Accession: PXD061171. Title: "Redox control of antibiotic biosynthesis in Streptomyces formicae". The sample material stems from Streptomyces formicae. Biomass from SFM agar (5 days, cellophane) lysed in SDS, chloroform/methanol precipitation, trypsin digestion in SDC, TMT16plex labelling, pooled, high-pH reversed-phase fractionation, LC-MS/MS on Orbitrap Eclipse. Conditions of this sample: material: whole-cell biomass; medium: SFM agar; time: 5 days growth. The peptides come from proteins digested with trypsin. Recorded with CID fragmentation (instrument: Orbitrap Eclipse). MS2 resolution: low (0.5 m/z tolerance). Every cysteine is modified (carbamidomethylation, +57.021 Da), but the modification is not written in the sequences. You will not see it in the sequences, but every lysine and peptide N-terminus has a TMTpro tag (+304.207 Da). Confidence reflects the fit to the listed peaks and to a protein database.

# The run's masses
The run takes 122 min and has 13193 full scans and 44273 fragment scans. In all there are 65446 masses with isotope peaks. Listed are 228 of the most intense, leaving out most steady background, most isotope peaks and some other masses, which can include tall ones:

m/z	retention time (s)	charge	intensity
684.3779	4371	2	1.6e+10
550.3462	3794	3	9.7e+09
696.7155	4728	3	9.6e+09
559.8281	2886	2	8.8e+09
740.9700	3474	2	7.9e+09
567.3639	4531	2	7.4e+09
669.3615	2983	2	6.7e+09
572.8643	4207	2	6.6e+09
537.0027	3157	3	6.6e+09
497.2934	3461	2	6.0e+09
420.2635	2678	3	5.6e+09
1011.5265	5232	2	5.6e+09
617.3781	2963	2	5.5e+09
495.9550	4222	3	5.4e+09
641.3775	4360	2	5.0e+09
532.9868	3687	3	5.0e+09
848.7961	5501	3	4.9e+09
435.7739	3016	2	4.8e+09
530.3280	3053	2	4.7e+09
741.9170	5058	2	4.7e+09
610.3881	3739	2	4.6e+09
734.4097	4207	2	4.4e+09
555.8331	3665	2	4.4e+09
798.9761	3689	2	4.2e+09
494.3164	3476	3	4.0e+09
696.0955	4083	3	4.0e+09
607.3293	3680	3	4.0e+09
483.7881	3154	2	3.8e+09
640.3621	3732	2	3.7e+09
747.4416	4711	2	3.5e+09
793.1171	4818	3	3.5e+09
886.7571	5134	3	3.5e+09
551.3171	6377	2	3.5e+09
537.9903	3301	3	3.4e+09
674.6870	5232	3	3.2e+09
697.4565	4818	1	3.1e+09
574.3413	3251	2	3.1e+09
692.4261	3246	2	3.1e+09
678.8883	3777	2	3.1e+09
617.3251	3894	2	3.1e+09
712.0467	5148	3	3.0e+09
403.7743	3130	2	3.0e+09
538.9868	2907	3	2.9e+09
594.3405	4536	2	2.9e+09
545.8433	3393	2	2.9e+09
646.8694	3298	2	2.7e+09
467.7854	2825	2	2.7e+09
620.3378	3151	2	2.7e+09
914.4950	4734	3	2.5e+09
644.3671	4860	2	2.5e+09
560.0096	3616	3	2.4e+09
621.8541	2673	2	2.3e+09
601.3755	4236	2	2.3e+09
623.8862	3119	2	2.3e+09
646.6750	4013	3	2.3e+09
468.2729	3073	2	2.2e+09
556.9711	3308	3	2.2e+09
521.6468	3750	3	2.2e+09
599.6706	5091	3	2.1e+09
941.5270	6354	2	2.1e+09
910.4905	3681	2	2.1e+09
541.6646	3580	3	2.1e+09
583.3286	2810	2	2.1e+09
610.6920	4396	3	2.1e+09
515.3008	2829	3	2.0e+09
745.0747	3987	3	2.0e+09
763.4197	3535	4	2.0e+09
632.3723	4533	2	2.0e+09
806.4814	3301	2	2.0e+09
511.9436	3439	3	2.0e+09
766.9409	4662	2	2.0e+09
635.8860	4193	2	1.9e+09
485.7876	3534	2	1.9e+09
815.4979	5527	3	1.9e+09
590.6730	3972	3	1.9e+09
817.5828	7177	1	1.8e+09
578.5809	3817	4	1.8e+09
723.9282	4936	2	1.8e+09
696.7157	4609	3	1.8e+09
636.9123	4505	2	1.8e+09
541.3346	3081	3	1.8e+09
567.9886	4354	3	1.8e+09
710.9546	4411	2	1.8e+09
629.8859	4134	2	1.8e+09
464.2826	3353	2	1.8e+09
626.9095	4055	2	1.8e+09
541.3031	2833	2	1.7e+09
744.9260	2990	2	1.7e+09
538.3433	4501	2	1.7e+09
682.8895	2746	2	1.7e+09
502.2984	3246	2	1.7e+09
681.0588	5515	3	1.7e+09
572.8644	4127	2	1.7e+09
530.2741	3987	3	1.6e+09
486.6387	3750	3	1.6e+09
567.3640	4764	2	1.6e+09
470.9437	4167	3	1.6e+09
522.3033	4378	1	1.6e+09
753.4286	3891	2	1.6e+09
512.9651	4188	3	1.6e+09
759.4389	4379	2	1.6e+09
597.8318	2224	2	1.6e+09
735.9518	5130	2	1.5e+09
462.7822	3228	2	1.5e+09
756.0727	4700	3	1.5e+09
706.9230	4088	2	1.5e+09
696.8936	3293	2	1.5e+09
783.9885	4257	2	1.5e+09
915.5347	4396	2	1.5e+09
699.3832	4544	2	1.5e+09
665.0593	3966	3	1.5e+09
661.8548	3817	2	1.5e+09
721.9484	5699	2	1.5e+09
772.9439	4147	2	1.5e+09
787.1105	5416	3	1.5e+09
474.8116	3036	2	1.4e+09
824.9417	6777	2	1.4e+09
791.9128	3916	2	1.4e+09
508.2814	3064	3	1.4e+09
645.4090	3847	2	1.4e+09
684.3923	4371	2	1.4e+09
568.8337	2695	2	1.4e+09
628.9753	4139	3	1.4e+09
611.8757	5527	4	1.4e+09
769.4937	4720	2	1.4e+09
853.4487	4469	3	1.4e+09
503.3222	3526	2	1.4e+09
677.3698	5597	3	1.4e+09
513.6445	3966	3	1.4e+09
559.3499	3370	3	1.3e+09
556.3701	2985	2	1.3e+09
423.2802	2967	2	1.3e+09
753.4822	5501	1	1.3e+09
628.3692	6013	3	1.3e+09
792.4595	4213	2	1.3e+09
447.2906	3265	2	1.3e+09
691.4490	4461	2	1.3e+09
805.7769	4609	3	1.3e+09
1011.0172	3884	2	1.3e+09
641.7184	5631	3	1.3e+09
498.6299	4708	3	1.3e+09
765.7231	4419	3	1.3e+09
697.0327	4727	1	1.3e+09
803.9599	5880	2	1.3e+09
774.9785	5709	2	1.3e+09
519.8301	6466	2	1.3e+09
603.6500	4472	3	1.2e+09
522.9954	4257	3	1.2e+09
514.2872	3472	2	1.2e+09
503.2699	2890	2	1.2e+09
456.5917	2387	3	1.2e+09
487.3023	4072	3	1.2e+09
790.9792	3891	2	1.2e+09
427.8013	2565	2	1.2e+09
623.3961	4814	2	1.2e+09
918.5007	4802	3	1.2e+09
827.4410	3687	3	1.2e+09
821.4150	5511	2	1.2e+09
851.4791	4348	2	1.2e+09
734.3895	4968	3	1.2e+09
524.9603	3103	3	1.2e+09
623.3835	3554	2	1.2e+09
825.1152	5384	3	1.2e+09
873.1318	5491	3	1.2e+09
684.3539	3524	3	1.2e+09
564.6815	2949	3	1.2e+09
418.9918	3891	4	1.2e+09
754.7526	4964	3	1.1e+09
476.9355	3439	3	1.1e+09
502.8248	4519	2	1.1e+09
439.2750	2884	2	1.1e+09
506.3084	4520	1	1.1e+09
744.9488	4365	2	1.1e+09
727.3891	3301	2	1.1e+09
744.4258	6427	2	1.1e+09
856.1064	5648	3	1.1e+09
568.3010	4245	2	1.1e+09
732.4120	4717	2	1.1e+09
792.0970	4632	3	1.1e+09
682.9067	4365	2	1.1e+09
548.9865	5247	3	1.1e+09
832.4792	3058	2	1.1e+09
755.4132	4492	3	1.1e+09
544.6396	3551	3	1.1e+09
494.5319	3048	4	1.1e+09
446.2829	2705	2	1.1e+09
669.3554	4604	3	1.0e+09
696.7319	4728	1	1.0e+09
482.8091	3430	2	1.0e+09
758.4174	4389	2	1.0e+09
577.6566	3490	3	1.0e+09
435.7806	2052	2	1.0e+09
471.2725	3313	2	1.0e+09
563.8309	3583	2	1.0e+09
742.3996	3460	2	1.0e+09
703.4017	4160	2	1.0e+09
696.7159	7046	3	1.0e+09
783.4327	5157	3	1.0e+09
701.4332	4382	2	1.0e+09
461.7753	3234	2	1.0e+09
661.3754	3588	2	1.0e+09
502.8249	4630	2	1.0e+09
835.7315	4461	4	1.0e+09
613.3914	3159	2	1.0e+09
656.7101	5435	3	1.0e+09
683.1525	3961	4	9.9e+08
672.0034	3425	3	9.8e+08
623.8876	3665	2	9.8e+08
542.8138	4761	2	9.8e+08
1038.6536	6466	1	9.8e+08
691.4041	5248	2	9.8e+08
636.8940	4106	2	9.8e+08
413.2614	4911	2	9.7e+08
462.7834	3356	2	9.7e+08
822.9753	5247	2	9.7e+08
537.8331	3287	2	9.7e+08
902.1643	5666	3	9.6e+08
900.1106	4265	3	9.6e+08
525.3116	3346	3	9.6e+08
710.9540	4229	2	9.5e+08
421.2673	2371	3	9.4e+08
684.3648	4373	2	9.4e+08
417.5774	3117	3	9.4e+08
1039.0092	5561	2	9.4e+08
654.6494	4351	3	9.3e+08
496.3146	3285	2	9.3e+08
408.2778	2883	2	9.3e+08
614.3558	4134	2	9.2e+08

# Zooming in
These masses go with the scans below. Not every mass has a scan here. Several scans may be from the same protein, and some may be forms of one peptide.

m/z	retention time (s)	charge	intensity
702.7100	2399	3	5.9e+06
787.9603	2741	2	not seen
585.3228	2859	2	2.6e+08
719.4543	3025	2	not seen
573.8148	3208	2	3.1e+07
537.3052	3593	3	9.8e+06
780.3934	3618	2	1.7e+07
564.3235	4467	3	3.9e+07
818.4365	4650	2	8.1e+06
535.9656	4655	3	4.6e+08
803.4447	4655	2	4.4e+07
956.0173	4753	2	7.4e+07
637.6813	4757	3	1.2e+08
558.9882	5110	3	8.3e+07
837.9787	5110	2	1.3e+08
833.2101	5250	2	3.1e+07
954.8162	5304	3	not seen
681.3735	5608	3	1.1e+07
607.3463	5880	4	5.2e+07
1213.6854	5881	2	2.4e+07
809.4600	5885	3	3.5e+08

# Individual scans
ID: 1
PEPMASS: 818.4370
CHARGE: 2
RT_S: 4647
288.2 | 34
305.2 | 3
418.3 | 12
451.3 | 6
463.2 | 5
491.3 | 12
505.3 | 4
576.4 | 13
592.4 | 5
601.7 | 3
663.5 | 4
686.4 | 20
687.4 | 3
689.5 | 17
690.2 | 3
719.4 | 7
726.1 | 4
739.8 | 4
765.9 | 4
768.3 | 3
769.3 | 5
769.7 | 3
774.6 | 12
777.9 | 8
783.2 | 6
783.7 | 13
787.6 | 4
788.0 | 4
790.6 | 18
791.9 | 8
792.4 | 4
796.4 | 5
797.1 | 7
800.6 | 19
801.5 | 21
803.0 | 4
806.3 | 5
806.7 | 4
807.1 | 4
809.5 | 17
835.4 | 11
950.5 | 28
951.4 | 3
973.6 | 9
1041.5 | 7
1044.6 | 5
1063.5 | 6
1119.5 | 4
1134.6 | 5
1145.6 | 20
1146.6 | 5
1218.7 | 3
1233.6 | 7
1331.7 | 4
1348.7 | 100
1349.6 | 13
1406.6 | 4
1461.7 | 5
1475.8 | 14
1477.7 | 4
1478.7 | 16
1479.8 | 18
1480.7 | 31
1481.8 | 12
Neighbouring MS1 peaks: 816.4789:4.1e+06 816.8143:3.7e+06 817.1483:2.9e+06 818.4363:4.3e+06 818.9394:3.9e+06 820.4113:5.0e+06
Sequence: WTAGDDIAVDIR (0.99)
Ion assignments: {"288.2": "y2", "463.2": "a1", "491.3": "b1", "592.4": "b2", "663.5": "b3", "686.4": "y6", "687.4": "y6 isotope", "801.5": "y7", "809.5": "precursor-H2O(2+)", "835.4": "b5", "950.5": "b6", "951.4": "b6 isotope", "973.6": "y9", "1044.6": "y10", "1063.5": "b7", "1134.6": "b8", "1145.6": "y11", "1146.6": "y11 isotope", "1233.6": "b9", "1331.7": "b10-NH3", "1348.7": "b10", "1349.6": "b10 isotope", "1461.7": "b11"}

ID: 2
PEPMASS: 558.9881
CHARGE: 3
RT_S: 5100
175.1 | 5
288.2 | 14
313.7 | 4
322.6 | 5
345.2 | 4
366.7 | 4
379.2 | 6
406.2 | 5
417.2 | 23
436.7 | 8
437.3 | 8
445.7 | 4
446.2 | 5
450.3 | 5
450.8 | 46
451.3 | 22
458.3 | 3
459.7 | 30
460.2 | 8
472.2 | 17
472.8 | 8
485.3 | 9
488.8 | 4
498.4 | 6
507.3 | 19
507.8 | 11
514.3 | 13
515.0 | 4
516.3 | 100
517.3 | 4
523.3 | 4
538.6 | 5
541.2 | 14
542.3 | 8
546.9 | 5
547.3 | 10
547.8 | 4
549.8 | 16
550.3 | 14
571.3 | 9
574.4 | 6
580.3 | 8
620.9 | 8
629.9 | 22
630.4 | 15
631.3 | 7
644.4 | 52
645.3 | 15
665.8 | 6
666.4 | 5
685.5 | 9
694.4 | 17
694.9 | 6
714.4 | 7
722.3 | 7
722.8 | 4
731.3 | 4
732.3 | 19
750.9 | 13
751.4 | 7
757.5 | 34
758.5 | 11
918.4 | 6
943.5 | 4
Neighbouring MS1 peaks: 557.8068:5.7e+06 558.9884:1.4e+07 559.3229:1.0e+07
Sequence: TPAGTWLQVELR (0.99)
Ion assignments: {"175.1": "y1", "288.2": "y2", "379.2": "y6(2+)", "406.2": "b1", "417.2": "y3", "450.8": "b6-H2O(2+)", "459.7": "b6(2+)", "472.2": "y7(2+)", "485.3": "b2-H2O", "498.4": "y4-H2O", "507.3": "b7-H2O(2+)", "516.3": "y4", "517.3": "y4 isotope", "571.3": "b8-H2O(2+)", "574.4": "b3", "580.3": "b8(2+)", "620.9": "b9-H2O(2+)", "629.9": "b9(2+)", "644.4": "y5", "645.3": "y5 isotope", "685.5": "b10-H2O(2+)", "694.4": "b10(2+)", "732.3": "b5", "750.9": "b11(2+)", "757.5": "y6", "758.5": "y6 isotope", "918.4": "b6", "943.5": "y7"}

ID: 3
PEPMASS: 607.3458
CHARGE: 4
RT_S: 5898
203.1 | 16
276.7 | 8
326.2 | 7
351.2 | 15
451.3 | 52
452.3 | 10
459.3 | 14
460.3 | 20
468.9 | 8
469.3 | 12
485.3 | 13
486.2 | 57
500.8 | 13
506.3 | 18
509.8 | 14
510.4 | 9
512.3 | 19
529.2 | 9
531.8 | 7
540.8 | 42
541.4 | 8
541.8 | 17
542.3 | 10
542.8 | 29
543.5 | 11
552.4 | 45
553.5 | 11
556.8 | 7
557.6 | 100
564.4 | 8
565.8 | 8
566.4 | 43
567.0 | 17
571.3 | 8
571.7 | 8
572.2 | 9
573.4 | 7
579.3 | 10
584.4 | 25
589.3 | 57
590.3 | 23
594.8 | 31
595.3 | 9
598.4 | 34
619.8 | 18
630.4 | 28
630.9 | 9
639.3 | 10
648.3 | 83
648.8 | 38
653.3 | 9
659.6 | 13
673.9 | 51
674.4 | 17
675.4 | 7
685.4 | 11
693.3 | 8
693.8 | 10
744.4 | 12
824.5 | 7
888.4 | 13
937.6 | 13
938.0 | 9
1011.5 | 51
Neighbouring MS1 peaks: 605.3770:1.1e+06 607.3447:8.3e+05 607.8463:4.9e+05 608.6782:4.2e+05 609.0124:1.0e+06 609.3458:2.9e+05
Sequence: LASVLETLGASGGEGEVTK (0.99)
Ion assignments: {"276.7": "y2(2+)", "326.2": "y3(2+)", "451.3": "y1", "452.3": "y1 isotope", "512.3": "y7(2+)", "540.8": "y8(2+)", "552.4": "y2", "553.5": "y2 isotope", "584.4": "y9(2+)", "594.8": "b9(2+)", "619.8": "y10(2+)", "630.4": "b10(2+)", "648.3": "y11(2+)", "673.9": "b11(2+)", "888.4": "b16(2+)", "938.0": "b17(2+)"}

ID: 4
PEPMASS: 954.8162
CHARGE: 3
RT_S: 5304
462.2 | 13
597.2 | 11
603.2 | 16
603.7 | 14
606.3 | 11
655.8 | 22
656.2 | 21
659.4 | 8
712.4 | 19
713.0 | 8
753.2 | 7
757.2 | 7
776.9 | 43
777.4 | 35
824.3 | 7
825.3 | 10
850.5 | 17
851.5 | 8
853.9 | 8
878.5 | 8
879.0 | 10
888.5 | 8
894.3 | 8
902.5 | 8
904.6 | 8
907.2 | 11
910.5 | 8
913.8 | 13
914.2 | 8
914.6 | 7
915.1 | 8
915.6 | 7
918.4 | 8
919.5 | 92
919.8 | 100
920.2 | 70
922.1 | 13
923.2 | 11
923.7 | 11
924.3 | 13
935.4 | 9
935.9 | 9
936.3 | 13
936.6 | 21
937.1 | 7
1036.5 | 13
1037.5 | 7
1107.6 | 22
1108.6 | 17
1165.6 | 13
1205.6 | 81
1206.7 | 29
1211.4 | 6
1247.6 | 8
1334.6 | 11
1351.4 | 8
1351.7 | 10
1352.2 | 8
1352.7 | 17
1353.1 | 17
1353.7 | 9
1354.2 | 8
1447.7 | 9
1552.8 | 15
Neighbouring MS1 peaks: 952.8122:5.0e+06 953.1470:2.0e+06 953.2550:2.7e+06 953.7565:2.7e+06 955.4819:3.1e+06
Sequence: unassigned

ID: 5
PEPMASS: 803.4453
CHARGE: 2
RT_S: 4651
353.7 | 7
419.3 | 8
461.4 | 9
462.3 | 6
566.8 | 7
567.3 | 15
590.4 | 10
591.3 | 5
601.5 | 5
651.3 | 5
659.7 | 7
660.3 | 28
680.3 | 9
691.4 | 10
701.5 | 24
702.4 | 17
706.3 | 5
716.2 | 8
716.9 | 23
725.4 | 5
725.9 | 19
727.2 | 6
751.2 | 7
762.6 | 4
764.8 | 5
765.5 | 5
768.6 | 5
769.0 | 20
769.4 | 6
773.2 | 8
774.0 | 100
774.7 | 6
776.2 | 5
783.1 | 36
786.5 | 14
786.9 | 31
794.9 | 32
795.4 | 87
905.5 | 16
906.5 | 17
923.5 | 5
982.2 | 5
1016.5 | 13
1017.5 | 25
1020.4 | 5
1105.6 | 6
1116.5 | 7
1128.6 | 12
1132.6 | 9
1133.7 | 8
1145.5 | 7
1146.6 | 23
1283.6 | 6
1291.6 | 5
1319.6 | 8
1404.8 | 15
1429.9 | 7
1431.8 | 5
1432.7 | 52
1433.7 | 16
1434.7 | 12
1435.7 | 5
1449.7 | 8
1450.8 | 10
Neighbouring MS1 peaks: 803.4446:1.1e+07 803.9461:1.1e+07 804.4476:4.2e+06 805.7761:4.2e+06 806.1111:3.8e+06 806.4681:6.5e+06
Sequence: REWENIWLR (0.90)
Ion assignments: {"461.4": "b1", "590.4": "b2", "591.3": "b2 isotope", "701.5": "y5", "795.4": "precursor-NH3(2+)", "905.5": "b4", "1016.5": "y7", "1128.6": "y8-NH3", "1132.6": "b6", "1145.5": "y8", "1431.8": "b8"}

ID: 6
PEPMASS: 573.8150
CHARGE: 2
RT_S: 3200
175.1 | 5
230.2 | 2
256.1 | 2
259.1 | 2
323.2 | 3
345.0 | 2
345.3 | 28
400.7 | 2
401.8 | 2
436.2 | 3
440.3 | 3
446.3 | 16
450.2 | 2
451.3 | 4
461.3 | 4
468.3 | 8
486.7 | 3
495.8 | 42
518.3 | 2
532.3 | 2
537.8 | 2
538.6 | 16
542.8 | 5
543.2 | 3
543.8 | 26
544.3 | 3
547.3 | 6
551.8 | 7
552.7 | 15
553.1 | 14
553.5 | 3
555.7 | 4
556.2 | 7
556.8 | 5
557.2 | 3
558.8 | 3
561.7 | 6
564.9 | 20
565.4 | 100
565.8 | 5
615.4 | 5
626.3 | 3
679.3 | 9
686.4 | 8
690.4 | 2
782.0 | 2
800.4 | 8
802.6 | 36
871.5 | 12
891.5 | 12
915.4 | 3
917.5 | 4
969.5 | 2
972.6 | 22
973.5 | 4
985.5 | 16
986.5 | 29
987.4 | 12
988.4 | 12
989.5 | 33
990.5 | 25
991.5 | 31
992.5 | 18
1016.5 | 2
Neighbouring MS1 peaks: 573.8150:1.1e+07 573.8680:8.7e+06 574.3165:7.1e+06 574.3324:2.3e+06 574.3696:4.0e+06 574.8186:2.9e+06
Sequence: YFANATR (0.99)
Ion assignments: {"175.1": "y1", "259.1": "y2-NH3", "440.3": "a1", "461.3": "y4", "468.3": "b1", "532.3": "y5", "564.9": "precursor-H2O(2+)", "615.4": "b2", "679.3": "y6", "686.4": "b3", "800.4": "b4", "871.5": "b5", "972.6": "b6", "973.5": "b6 isotope"}

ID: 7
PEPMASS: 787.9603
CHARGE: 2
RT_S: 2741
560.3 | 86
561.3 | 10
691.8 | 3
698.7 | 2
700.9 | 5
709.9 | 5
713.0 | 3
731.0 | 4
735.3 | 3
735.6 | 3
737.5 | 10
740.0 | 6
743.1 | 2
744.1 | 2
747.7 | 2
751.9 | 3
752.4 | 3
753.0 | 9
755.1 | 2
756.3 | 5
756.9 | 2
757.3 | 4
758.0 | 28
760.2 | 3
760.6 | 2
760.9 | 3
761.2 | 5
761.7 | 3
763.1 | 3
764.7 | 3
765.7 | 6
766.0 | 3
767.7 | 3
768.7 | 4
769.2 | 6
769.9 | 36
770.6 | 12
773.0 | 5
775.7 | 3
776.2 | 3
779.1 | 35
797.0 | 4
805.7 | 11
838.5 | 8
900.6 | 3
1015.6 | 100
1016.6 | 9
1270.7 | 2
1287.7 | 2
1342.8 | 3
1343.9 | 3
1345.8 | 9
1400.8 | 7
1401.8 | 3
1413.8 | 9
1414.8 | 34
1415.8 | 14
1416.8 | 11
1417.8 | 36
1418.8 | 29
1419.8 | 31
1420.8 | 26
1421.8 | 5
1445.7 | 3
Sequence: KYDGGASIR (0.95)
Ion assignments: {"560.3": "y6", "561.3": "y6 isotope", "737.5": "b1", "779.1": "precursor-H2O(2+)", "838.5": "y8", "900.6": "b2", "1015.6": "b3", "1016.6": "b3 isotope", "1270.7": "b7-NH3", "1287.7": "b7", "1400.8": "b8", "1401.8": "b8 isotope"}

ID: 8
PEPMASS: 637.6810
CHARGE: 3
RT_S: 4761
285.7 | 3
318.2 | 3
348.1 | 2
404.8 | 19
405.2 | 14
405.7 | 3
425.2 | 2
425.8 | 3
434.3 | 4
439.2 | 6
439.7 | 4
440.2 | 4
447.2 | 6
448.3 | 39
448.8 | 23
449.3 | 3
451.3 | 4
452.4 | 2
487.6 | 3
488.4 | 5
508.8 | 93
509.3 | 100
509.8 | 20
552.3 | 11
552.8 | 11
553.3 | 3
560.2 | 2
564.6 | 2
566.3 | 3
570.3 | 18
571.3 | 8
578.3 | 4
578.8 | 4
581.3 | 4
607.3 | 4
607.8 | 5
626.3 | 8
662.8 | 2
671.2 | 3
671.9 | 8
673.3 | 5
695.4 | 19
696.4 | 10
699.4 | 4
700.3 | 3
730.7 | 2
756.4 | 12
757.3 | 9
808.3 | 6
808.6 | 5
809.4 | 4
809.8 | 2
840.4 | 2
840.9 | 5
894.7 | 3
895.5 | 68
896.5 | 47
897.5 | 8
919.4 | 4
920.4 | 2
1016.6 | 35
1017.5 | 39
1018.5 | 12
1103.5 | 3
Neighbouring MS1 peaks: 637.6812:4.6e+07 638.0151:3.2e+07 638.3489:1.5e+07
Sequence: YLNLSPYGEPQLGR (0.99)
Ion assignments: {"285.7": "y5(2+)", "404.8": "b4(2+)", "448.3": "b5(2+)", "508.8": "y9(2+)", "552.8": "y10(2+)", "570.3": "y5", "571.3": "y5 isotope", "578.3": "b7(2+)", "581.3": "b2", "695.4": "b3", "696.4": "b3 isotope", "699.4": "y6", "756.4": "y7", "808.6": "b4", "895.5": "b5", "896.5": "b5 isotope", "919.4": "y8", "920.4": "y8 isotope", "1016.6": "y9"}

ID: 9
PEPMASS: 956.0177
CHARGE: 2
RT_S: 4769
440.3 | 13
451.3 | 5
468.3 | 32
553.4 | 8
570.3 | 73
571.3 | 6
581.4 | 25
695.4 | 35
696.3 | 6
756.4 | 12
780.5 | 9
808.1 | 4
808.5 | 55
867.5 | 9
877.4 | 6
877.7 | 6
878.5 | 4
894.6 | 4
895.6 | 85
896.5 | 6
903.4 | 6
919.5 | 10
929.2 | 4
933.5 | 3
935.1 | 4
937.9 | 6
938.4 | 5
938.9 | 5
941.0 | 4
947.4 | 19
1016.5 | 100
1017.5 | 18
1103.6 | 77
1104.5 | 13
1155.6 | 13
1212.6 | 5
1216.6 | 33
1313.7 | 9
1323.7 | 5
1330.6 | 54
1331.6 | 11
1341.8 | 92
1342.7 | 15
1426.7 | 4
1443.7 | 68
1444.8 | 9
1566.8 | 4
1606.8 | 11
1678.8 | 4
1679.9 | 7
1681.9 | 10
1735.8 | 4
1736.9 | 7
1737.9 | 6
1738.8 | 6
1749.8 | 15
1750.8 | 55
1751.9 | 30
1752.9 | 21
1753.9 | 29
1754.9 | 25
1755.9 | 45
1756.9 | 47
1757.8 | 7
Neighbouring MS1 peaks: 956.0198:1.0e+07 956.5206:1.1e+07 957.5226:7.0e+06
Same neutral mass as scan 8, at another charge and at about the same time. Recurring here: scan 8's b2, b3, b4, b5, y5, y7, y8 and y9.
Sequence: YLNLSPYGEPQLGR (0.99)
Ion assignments: {"440.3": "a1", "451.3": "y8-H2O(2+)", "468.3": "b1", "570.3": "y5", "571.3": "y5 isotope", "581.4": "b2", "695.4": "b3", "696.3": "b3 isotope", "756.4": "y7", "780.5": "a4", "808.5": "b4", "867.5": "a5", "895.6": "b5", "896.5": "b5 isotope", "919.5": "y8", "1016.5": "y9", "1017.5": "y9 isotope", "1103.6": "y10", "1104.5": "y10 isotope", "1155.6": "b7", "1212.6": "b8", "1216.6": "y11", "1313.7": "y12-NH3 or a9", "1323.7": "b9-H2O", "1330.6": "y12", "1331.6": "y12 isotope", "1341.8": "b9", "1342.7": "b9 isotope", "1426.7": "y13-NH3", "1443.7": "y13", "1444.8": "y13 isotope", "1566.8": "b11", "1679.9": "b12", "1736.9": "b13", "1737.9": "b13 isotope"}

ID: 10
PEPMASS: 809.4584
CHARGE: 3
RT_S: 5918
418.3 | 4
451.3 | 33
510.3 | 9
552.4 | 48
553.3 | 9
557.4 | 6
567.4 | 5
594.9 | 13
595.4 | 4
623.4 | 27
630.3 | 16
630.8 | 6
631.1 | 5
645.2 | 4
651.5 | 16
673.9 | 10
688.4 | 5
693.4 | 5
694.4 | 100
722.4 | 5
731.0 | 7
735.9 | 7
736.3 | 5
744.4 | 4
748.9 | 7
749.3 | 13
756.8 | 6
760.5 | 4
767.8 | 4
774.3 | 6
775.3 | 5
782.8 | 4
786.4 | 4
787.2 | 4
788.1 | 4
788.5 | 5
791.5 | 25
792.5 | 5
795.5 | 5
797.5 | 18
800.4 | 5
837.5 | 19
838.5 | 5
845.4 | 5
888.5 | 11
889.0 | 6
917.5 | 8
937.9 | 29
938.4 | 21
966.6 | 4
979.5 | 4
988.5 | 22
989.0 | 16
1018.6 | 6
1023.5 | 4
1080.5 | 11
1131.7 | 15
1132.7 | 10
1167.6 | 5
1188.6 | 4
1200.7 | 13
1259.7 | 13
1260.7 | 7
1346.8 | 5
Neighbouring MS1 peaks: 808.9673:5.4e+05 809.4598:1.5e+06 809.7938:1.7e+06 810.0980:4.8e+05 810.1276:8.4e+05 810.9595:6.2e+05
The same neutral mass as scan 3, in a different charge state and at about the same time. Shared peaks include that scan's b9(2+), b10(2+), b11(2+), b16(2+), b17(2+), y1 and y2.
Sequence: LASVLETLGASGGEGEVTK (0.99)
Ion assignments: {"418.3": "b1", "451.3": "y1", "552.4": "y2", "553.3": "y2 isotope", "594.9": "b9(2+)", "630.3": "b10(2+)", "651.5": "y3", "673.9": "b11(2+)", "693.4": "b12-H2O(2+)", "731.0": "b13(2+)", "788.5": "b5", "795.5": "b14(2+)", "837.5": "y5", "838.5": "y5 isotope", "888.5": "b16(2+)", "937.9": "b17(2+)", "966.6": "y6", "979.5": "b18-H2O(2+)", "988.5": "b18(2+)", "1018.6": "b7", "1023.5": "y7", "1080.5": "y8", "1131.7": "b8", "1132.7": "b8 isotope", "1167.6": "y9", "1188.6": "b9", "1259.7": "b10", "1260.7": "b10 isotope", "1346.8": "b11"}

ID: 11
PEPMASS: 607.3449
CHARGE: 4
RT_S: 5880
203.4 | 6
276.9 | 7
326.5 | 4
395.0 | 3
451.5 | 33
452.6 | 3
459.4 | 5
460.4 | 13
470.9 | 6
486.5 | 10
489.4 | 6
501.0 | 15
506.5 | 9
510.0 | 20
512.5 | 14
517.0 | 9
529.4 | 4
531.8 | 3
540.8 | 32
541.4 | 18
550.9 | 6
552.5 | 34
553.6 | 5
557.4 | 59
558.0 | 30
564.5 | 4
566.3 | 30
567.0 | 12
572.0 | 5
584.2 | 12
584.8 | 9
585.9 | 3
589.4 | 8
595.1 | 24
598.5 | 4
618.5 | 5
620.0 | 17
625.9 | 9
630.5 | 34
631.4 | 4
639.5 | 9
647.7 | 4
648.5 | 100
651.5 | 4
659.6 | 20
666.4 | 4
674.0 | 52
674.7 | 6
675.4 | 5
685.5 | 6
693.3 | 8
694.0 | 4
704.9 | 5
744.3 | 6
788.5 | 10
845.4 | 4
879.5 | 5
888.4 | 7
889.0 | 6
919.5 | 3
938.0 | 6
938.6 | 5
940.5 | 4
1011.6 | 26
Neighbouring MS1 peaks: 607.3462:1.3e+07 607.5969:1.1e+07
The same neutral mass as scan 10, at another charge. Shared peaks include scan 10's b5, b9(2+), b10(2+), b11(2+), y1, y2 and y3.
Sequence: LASVLETLGASGGEGEVTK (0.99)
Ion assignments: {"451.5": "y1", "452.6": "y1 isotope", "489.4": "b2", "510.0": "b7(2+)", "512.5": "y7(2+)", "540.8": "y8(2+)", "552.5": "y2", "553.6": "y2 isotope", "584.2": "y9(2+)", "595.1": "b9(2+)", "620.0": "y10(2+)", "630.5": "b10(2+)", "639.5": "y11-H2O(2+)", "648.5": "y11(2+)", "651.5": "y3", "674.0": "b11(2+)", "675.4": "b4", "788.5": "b5"}

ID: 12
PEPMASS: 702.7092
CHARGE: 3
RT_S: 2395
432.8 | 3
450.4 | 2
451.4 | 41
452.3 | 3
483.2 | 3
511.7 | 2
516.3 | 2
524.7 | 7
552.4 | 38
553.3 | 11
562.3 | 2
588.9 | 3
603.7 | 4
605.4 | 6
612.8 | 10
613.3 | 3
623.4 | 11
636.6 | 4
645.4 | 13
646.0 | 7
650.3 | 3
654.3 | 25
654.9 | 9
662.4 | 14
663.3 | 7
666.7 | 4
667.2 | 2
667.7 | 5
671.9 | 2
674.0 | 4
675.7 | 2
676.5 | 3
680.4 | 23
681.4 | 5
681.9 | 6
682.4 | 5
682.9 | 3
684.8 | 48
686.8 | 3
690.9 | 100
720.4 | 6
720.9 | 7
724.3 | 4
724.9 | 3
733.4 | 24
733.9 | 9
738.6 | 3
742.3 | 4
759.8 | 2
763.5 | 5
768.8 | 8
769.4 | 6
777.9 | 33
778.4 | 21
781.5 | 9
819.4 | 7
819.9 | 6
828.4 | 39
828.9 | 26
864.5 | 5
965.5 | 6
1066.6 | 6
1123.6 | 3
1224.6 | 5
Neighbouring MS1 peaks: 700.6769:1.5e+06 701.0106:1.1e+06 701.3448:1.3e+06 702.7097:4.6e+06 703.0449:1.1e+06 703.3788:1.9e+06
Sequence: TTNENTTGTTTGATK (0.99)
Ion assignments: {"451.4": "y1", "452.3": "y1 isotope", "552.4": "y2", "553.3": "y2 isotope", "605.4": "y3-H2O", "612.8": "b9(2+)", "623.4": "y3", "654.3": "b10-H2O(2+)", "662.4": "y4-H2O", "680.4": "y4", "681.4": "y4 isotope", "733.4": "b4-NH3 or b12-H2O(2+)", "742.3": "b12(2+)", "763.5": "y5-H2O", "777.9": "b13(2+)", "781.5": "y5", "828.4": "b14(2+)", "1066.6": "b7", "1123.6": "b8", "1224.6": "b9"}

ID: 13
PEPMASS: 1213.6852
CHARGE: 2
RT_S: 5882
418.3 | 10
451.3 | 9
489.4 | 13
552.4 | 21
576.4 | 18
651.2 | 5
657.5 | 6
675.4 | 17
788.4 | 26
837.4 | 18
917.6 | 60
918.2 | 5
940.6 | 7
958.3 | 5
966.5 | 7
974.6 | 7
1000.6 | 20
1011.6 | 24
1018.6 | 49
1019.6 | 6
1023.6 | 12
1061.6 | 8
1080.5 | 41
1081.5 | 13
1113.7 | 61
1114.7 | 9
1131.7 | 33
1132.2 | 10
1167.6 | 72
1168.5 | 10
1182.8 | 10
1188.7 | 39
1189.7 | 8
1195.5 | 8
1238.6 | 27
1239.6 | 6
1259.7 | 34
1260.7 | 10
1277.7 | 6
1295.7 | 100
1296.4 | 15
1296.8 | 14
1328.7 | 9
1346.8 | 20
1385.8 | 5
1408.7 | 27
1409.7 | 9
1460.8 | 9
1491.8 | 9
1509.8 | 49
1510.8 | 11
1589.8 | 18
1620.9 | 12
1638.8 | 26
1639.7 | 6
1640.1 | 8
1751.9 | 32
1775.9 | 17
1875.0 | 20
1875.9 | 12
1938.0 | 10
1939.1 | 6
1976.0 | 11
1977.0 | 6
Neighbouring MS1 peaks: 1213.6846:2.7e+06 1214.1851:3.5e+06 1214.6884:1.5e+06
Same neutral mass as scan 10, at another charge. Shared peaks include that scan's y1, y2, y3, y5, y6, y7, y8 and y9.
Sequence: LASVLETLGASGGEGEVTK (0.99)
Ion assignments: {"418.3": "b1", "451.3": "y1", "489.4": "b2", "552.4": "y2", "576.4": "b3", "651.2": "y3", "657.5": "b4-H2O", "675.4": "b4", "788.4": "b5", "837.4": "y5", "917.6": "b6", "966.5": "y6", "1000.6": "b7-H2O", "1018.6": "b7", "1019.6": "b7 isotope", "1023.6": "y7", "1080.5": "y8", "1081.5": "y8 isotope", "1113.7": "b8-H2O", "1114.7": "b8-H2O isotope", "1131.7": "b8", "1167.6": "y9", "1168.5": "y9 isotope", "1188.7": "b9", "1189.7": "b9 isotope", "1238.6": "y10", "1239.6": "y10 isotope", "1259.7": "b10", "1260.7": "b10 isotope", "1277.7": "y11-H2O", "1295.7": "y11", "1328.7": "b11-H2O", "1346.8": "b11", "1385.8": "b12-H2O", "1408.7": "y12", "1409.7": "y12 isotope", "1460.8": "b13", "1491.8": "y13-H2O", "1509.8": "y13", "1510.8": "y13 isotope", "1589.8": "b14", "1638.8": "y14", "1639.7": "y14 isotope", "1751.9": "y15", "1775.9": "b16", "1875.0": "b17", "1875.9": "b17 isotope", "1938.0": "y17", "1939.1": "y17 isotope", "1976.0": "b18", "1977.0": "b18 isotope"}

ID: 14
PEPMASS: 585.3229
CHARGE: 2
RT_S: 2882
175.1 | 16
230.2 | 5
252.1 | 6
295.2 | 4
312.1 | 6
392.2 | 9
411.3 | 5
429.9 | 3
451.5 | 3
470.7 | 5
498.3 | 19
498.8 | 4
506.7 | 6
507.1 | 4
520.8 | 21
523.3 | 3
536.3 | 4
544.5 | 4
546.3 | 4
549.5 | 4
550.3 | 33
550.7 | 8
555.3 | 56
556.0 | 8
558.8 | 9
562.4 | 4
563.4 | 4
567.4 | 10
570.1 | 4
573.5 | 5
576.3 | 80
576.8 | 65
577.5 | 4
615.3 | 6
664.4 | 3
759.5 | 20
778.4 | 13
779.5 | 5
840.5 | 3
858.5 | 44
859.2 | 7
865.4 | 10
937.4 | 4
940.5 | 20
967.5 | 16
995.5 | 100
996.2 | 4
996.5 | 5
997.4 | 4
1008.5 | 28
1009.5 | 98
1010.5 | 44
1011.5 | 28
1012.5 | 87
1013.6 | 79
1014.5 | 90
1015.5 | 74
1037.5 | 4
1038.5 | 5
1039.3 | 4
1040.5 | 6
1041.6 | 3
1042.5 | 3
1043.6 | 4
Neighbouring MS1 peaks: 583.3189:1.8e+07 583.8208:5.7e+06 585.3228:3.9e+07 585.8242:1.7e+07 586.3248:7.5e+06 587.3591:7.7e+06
Sequence: SYGFVHR (0.99)
Ion assignments: {"175.1": "y1", "295.2": "y2-NH3", "312.1": "y2", "392.2": "b1", "411.3": "y3", "498.3": "b6(2+)", "555.3": "b2", "576.3": "precursor-H2O(2+)", "615.3": "y5", "759.5": "b4", "778.4": "y6", "779.5": "y6 isotope", "840.5": "b5-H2O", "858.5": "b5", "967.5": "a6", "995.5": "b6"}

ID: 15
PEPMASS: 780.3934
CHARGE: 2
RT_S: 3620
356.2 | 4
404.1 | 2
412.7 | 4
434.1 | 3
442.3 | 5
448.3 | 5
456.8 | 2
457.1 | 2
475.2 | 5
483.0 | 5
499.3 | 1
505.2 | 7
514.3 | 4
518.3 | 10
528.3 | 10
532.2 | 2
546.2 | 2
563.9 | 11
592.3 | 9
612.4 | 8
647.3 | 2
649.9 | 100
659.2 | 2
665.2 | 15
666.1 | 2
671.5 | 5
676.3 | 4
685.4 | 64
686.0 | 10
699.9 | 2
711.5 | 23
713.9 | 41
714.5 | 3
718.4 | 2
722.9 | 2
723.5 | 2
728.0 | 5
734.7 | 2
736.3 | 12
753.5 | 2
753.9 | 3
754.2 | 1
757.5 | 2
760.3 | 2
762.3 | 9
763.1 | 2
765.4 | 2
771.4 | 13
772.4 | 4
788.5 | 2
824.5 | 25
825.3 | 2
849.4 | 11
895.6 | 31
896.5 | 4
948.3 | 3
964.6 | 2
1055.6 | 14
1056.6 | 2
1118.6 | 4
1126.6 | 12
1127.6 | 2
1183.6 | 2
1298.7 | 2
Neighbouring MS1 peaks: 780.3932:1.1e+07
Sequence: HGLVLACAGDAGD (0.99)
Ion assignments: {"434.1": "y5", "442.3": "b1", "499.3": "b2", "505.2": "y6", "528.3": "b7(2+)", "563.9": "b8(2+)", "592.3": "b9(2+)", "612.4": "b3", "647.3": "y7-H2O", "649.9": "b10(2+)", "665.2": "y7", "666.1": "y7 isotope", "685.4": "b11(2+)", "711.5": "b4", "713.9": "b12(2+)", "718.4": "y8-H2O", "736.3": "y8", "771.4": "precursor-H2O(2+)", "824.5": "b5", "849.4": "y9", "895.6": "b6", "896.5": "b6 isotope", "948.3": "y10", "1055.6": "b7", "1056.6": "b7 isotope", "1118.6": "y12", "1126.6": "b8", "1127.6": "b8 isotope", "1183.6": "b9", "1298.7": "b10"}

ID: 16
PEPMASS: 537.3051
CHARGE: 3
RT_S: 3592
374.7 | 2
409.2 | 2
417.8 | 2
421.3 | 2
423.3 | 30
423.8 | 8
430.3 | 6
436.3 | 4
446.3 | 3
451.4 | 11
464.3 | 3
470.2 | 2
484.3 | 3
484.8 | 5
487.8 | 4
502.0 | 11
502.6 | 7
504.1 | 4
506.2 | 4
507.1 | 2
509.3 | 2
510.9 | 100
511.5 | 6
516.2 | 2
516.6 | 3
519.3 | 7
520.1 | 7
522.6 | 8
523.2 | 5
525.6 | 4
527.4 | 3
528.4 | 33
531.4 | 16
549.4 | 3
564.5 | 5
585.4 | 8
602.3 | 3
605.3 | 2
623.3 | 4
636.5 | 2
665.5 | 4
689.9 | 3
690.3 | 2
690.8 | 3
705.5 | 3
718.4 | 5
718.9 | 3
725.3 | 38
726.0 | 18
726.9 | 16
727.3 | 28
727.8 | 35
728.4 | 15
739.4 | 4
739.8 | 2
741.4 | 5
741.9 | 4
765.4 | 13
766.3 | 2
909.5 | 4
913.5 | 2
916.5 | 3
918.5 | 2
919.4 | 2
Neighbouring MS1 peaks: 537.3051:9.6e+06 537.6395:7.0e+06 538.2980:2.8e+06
Sequence: MLSESGVTLRGR (0.90)
Ion assignments: {"423.3": "y8(2+)", "436.3": "b1", "522.6": "y10-H2O(2+) or y10-NH3(2+)", "549.4": "b2", "585.4": "y5-NH3", "602.3": "y5", "636.5": "b3", "765.4": "b4", "766.3": "b4 isotope", "909.5": "b6"}

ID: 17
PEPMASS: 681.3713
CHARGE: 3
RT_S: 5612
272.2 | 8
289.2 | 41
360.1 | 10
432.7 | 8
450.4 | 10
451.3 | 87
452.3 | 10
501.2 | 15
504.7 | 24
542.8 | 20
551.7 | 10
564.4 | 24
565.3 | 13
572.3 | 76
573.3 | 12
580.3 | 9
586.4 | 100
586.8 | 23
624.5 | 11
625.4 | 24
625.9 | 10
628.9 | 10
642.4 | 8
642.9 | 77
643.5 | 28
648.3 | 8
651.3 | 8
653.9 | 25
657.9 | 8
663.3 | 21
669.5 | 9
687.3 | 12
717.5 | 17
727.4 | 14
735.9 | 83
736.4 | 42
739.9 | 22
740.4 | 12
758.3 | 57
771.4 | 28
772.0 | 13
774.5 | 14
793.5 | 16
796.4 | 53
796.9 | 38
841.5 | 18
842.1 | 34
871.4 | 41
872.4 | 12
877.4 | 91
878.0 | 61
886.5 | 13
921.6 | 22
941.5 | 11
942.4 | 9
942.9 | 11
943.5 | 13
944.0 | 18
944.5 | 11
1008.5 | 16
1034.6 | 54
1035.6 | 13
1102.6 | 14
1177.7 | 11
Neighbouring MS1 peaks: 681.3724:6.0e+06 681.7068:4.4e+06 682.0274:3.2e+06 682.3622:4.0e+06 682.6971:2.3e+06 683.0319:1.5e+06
Sequence: LGIEGFLHLADAPDNR (0.99)
Ion assignments: {"272.2": "y2-NH3", "289.2": "y2", "501.2": "y4", "504.7": "y9(2+)", "572.3": "y5", "573.3": "y5 isotope", "586.4": "b8(2+)", "642.9": "b9(2+)", "663.3": "y12(2+)", "687.3": "y6", "717.5": "b4", "735.9": "b11(2+)", "740.4": "y7-H2O", "758.3": "y7", "771.4": "b12(2+)", "774.5": "b5", "871.4": "y8", "872.4": "y8 isotope", "877.4": "b14(2+)", "921.6": "b6", "1008.5": "y9", "1034.6": "b7", "1035.6": "b7 isotope"}

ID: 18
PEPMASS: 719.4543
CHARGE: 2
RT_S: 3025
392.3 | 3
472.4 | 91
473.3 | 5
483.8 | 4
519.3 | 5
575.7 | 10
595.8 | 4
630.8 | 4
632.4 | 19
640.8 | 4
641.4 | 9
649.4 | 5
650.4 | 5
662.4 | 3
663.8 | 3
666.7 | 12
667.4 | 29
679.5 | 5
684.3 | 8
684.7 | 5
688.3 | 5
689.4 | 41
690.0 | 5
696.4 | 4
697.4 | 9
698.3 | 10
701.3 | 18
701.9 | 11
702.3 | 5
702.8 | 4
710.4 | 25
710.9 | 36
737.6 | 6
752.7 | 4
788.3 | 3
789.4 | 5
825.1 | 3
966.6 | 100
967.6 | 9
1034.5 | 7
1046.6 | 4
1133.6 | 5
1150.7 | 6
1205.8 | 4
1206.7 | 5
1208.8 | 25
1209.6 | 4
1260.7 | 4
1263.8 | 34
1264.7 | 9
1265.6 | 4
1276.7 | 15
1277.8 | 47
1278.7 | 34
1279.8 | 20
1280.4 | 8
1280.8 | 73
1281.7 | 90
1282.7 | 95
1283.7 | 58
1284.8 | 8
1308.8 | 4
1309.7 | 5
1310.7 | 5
Sequence: KNDAILR (0.90)
Ion assignments: {"472.4": "y4", "473.3": "y4 isotope", "632.4": "b6(2+)", "701.3": "y6", "710.9": "precursor-H2O(2+)", "737.6": "b1", "966.6": "b3", "967.6": "b3 isotope", "1150.7": "b5", "1263.8": "b6", "1264.7": "b6 isotope"}

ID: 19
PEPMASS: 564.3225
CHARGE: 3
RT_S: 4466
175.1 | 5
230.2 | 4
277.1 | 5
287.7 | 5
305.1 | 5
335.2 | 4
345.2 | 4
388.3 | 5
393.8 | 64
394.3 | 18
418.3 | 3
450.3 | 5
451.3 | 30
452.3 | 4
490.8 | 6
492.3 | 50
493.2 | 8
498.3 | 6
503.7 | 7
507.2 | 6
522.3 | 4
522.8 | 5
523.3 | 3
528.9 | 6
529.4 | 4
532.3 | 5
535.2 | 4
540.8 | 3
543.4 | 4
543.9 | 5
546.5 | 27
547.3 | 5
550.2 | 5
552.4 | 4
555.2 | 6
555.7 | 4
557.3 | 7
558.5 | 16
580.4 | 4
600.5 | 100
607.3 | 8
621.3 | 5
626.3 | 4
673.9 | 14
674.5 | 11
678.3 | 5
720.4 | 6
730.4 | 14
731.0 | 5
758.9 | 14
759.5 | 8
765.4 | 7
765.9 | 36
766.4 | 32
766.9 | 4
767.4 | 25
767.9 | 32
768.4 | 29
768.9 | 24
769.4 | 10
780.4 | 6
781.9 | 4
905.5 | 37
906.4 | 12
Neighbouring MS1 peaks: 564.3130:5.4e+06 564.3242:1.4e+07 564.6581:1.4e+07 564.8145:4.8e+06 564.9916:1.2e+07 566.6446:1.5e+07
Sequence: LRPDGQLDFLGR (0.99)
Ion assignments: {"175.1": "y1", "345.2": "y3", "393.8": "b4(2+)", "418.3": "b1", "492.3": "y4", "493.2": "y4 isotope", "546.5": "a2", "557.3": "b2-NH3", "558.5": "precursor-H2O(3+)", "600.5": "b8(2+)", "607.3": "y5", "673.9": "b9(2+)", "720.4": "y6", "730.4": "b10(2+)", "758.9": "b11(2+)", "768.4": "b4-H2O", "905.5": "y8", "906.4": "y8 isotope"}

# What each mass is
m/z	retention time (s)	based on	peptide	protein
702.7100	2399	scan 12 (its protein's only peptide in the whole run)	TTNENTTGTTTGATK	4-carboxymuconolactone decarboxylase domain/alkylhydroperoxidase AhpD family core domain protein (A0A291QET6) (rests on one peptide)
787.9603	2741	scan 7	KYDGGASIR	Transcriptional regulator (A0A291Q5R2)
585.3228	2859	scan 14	SYGFVHR	Transcriptional regulator (A0A291Q5R2)
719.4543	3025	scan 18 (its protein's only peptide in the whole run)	KNDAILR	TetR-family transcriptional regulator (A0A291QAR2) (rests on one peptide)
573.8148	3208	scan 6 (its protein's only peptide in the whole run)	YFANATR	LOG family protein (A0ABY3WM52) (rests on one peptide)
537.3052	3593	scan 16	MLSESGVTLRGR	Transcriptional regulator (A0A291Q5R2)
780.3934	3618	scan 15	HGLVLACAGDAGD	Protein containing aminopeptidase domain (A0A291Q0F9)
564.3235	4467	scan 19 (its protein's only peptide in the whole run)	LRPDGQLDFLGR	Siderophore biosynthesis non-ribosomal peptide synthetase modules, Bacillibactin synthetase component F (A0A291Q2E3) (rests on one peptide)
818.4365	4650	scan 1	WTAGDDIAVDIR	Peptidase C39-like domain-containing protein (A0A291Q361)
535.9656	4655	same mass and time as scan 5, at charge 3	REWENIWLR	Peptidase C39-like domain-containing protein (A0A291Q361)
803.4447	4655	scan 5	REWENIWLR	Peptidase C39-like domain-containing protein (A0A291Q361)
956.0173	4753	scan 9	YLNLSPYGEPQLGR	Protein containing aminopeptidase domain (A0A291Q0F9)
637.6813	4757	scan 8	YLNLSPYGEPQLGR	Protein containing aminopeptidase domain (A0A291Q0F9)
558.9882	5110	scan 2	TPAGTWLQVELR	Peptidase C39-like domain-containing protein (A0A291Q361)
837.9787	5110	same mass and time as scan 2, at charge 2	TPAGTWLQVELR	Peptidase C39-like domain-containing protein (A0A291Q361)
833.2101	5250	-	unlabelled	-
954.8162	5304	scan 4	unlabelled	-
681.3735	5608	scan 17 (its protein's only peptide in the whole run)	LGIEGFLHLADAPDNR	Carboxylic ester hydrolase (A0A291QFX4) (rests on one peptide)
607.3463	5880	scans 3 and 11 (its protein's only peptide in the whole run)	LASVLETLGASGGEGEVTK	pepA (rests on one peptide)
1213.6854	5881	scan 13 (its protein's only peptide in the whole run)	LASVLETLGASGGEGEVTK	pepA (rests on one peptide)
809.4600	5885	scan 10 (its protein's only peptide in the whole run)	LASVLETLGASGGEGEVTK	pepA (rests on one peptide)

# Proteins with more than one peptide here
- Scans 1, 2 and 5: 3 peptides of Peptidase C39-like domain-containing protein (KY5_1182c, A0A291Q361). These scans cover residues 118-129, 146-157 and 401-409 of its 449 residues.
- Scans 7, 14 and 16: 3 peptides of Transcriptional regulator (KY5_1756c, A0A291Q5R2). These scans cover residues 39-47 and 56-74 of its 86 residues.
- Scans 8, 9 and 15: 2 peptides of Protein containing aminopeptidase domain (KY5_0152c, A0A291Q0F9). These scans cover residues 236-248 and 349-362 of its 424 residues.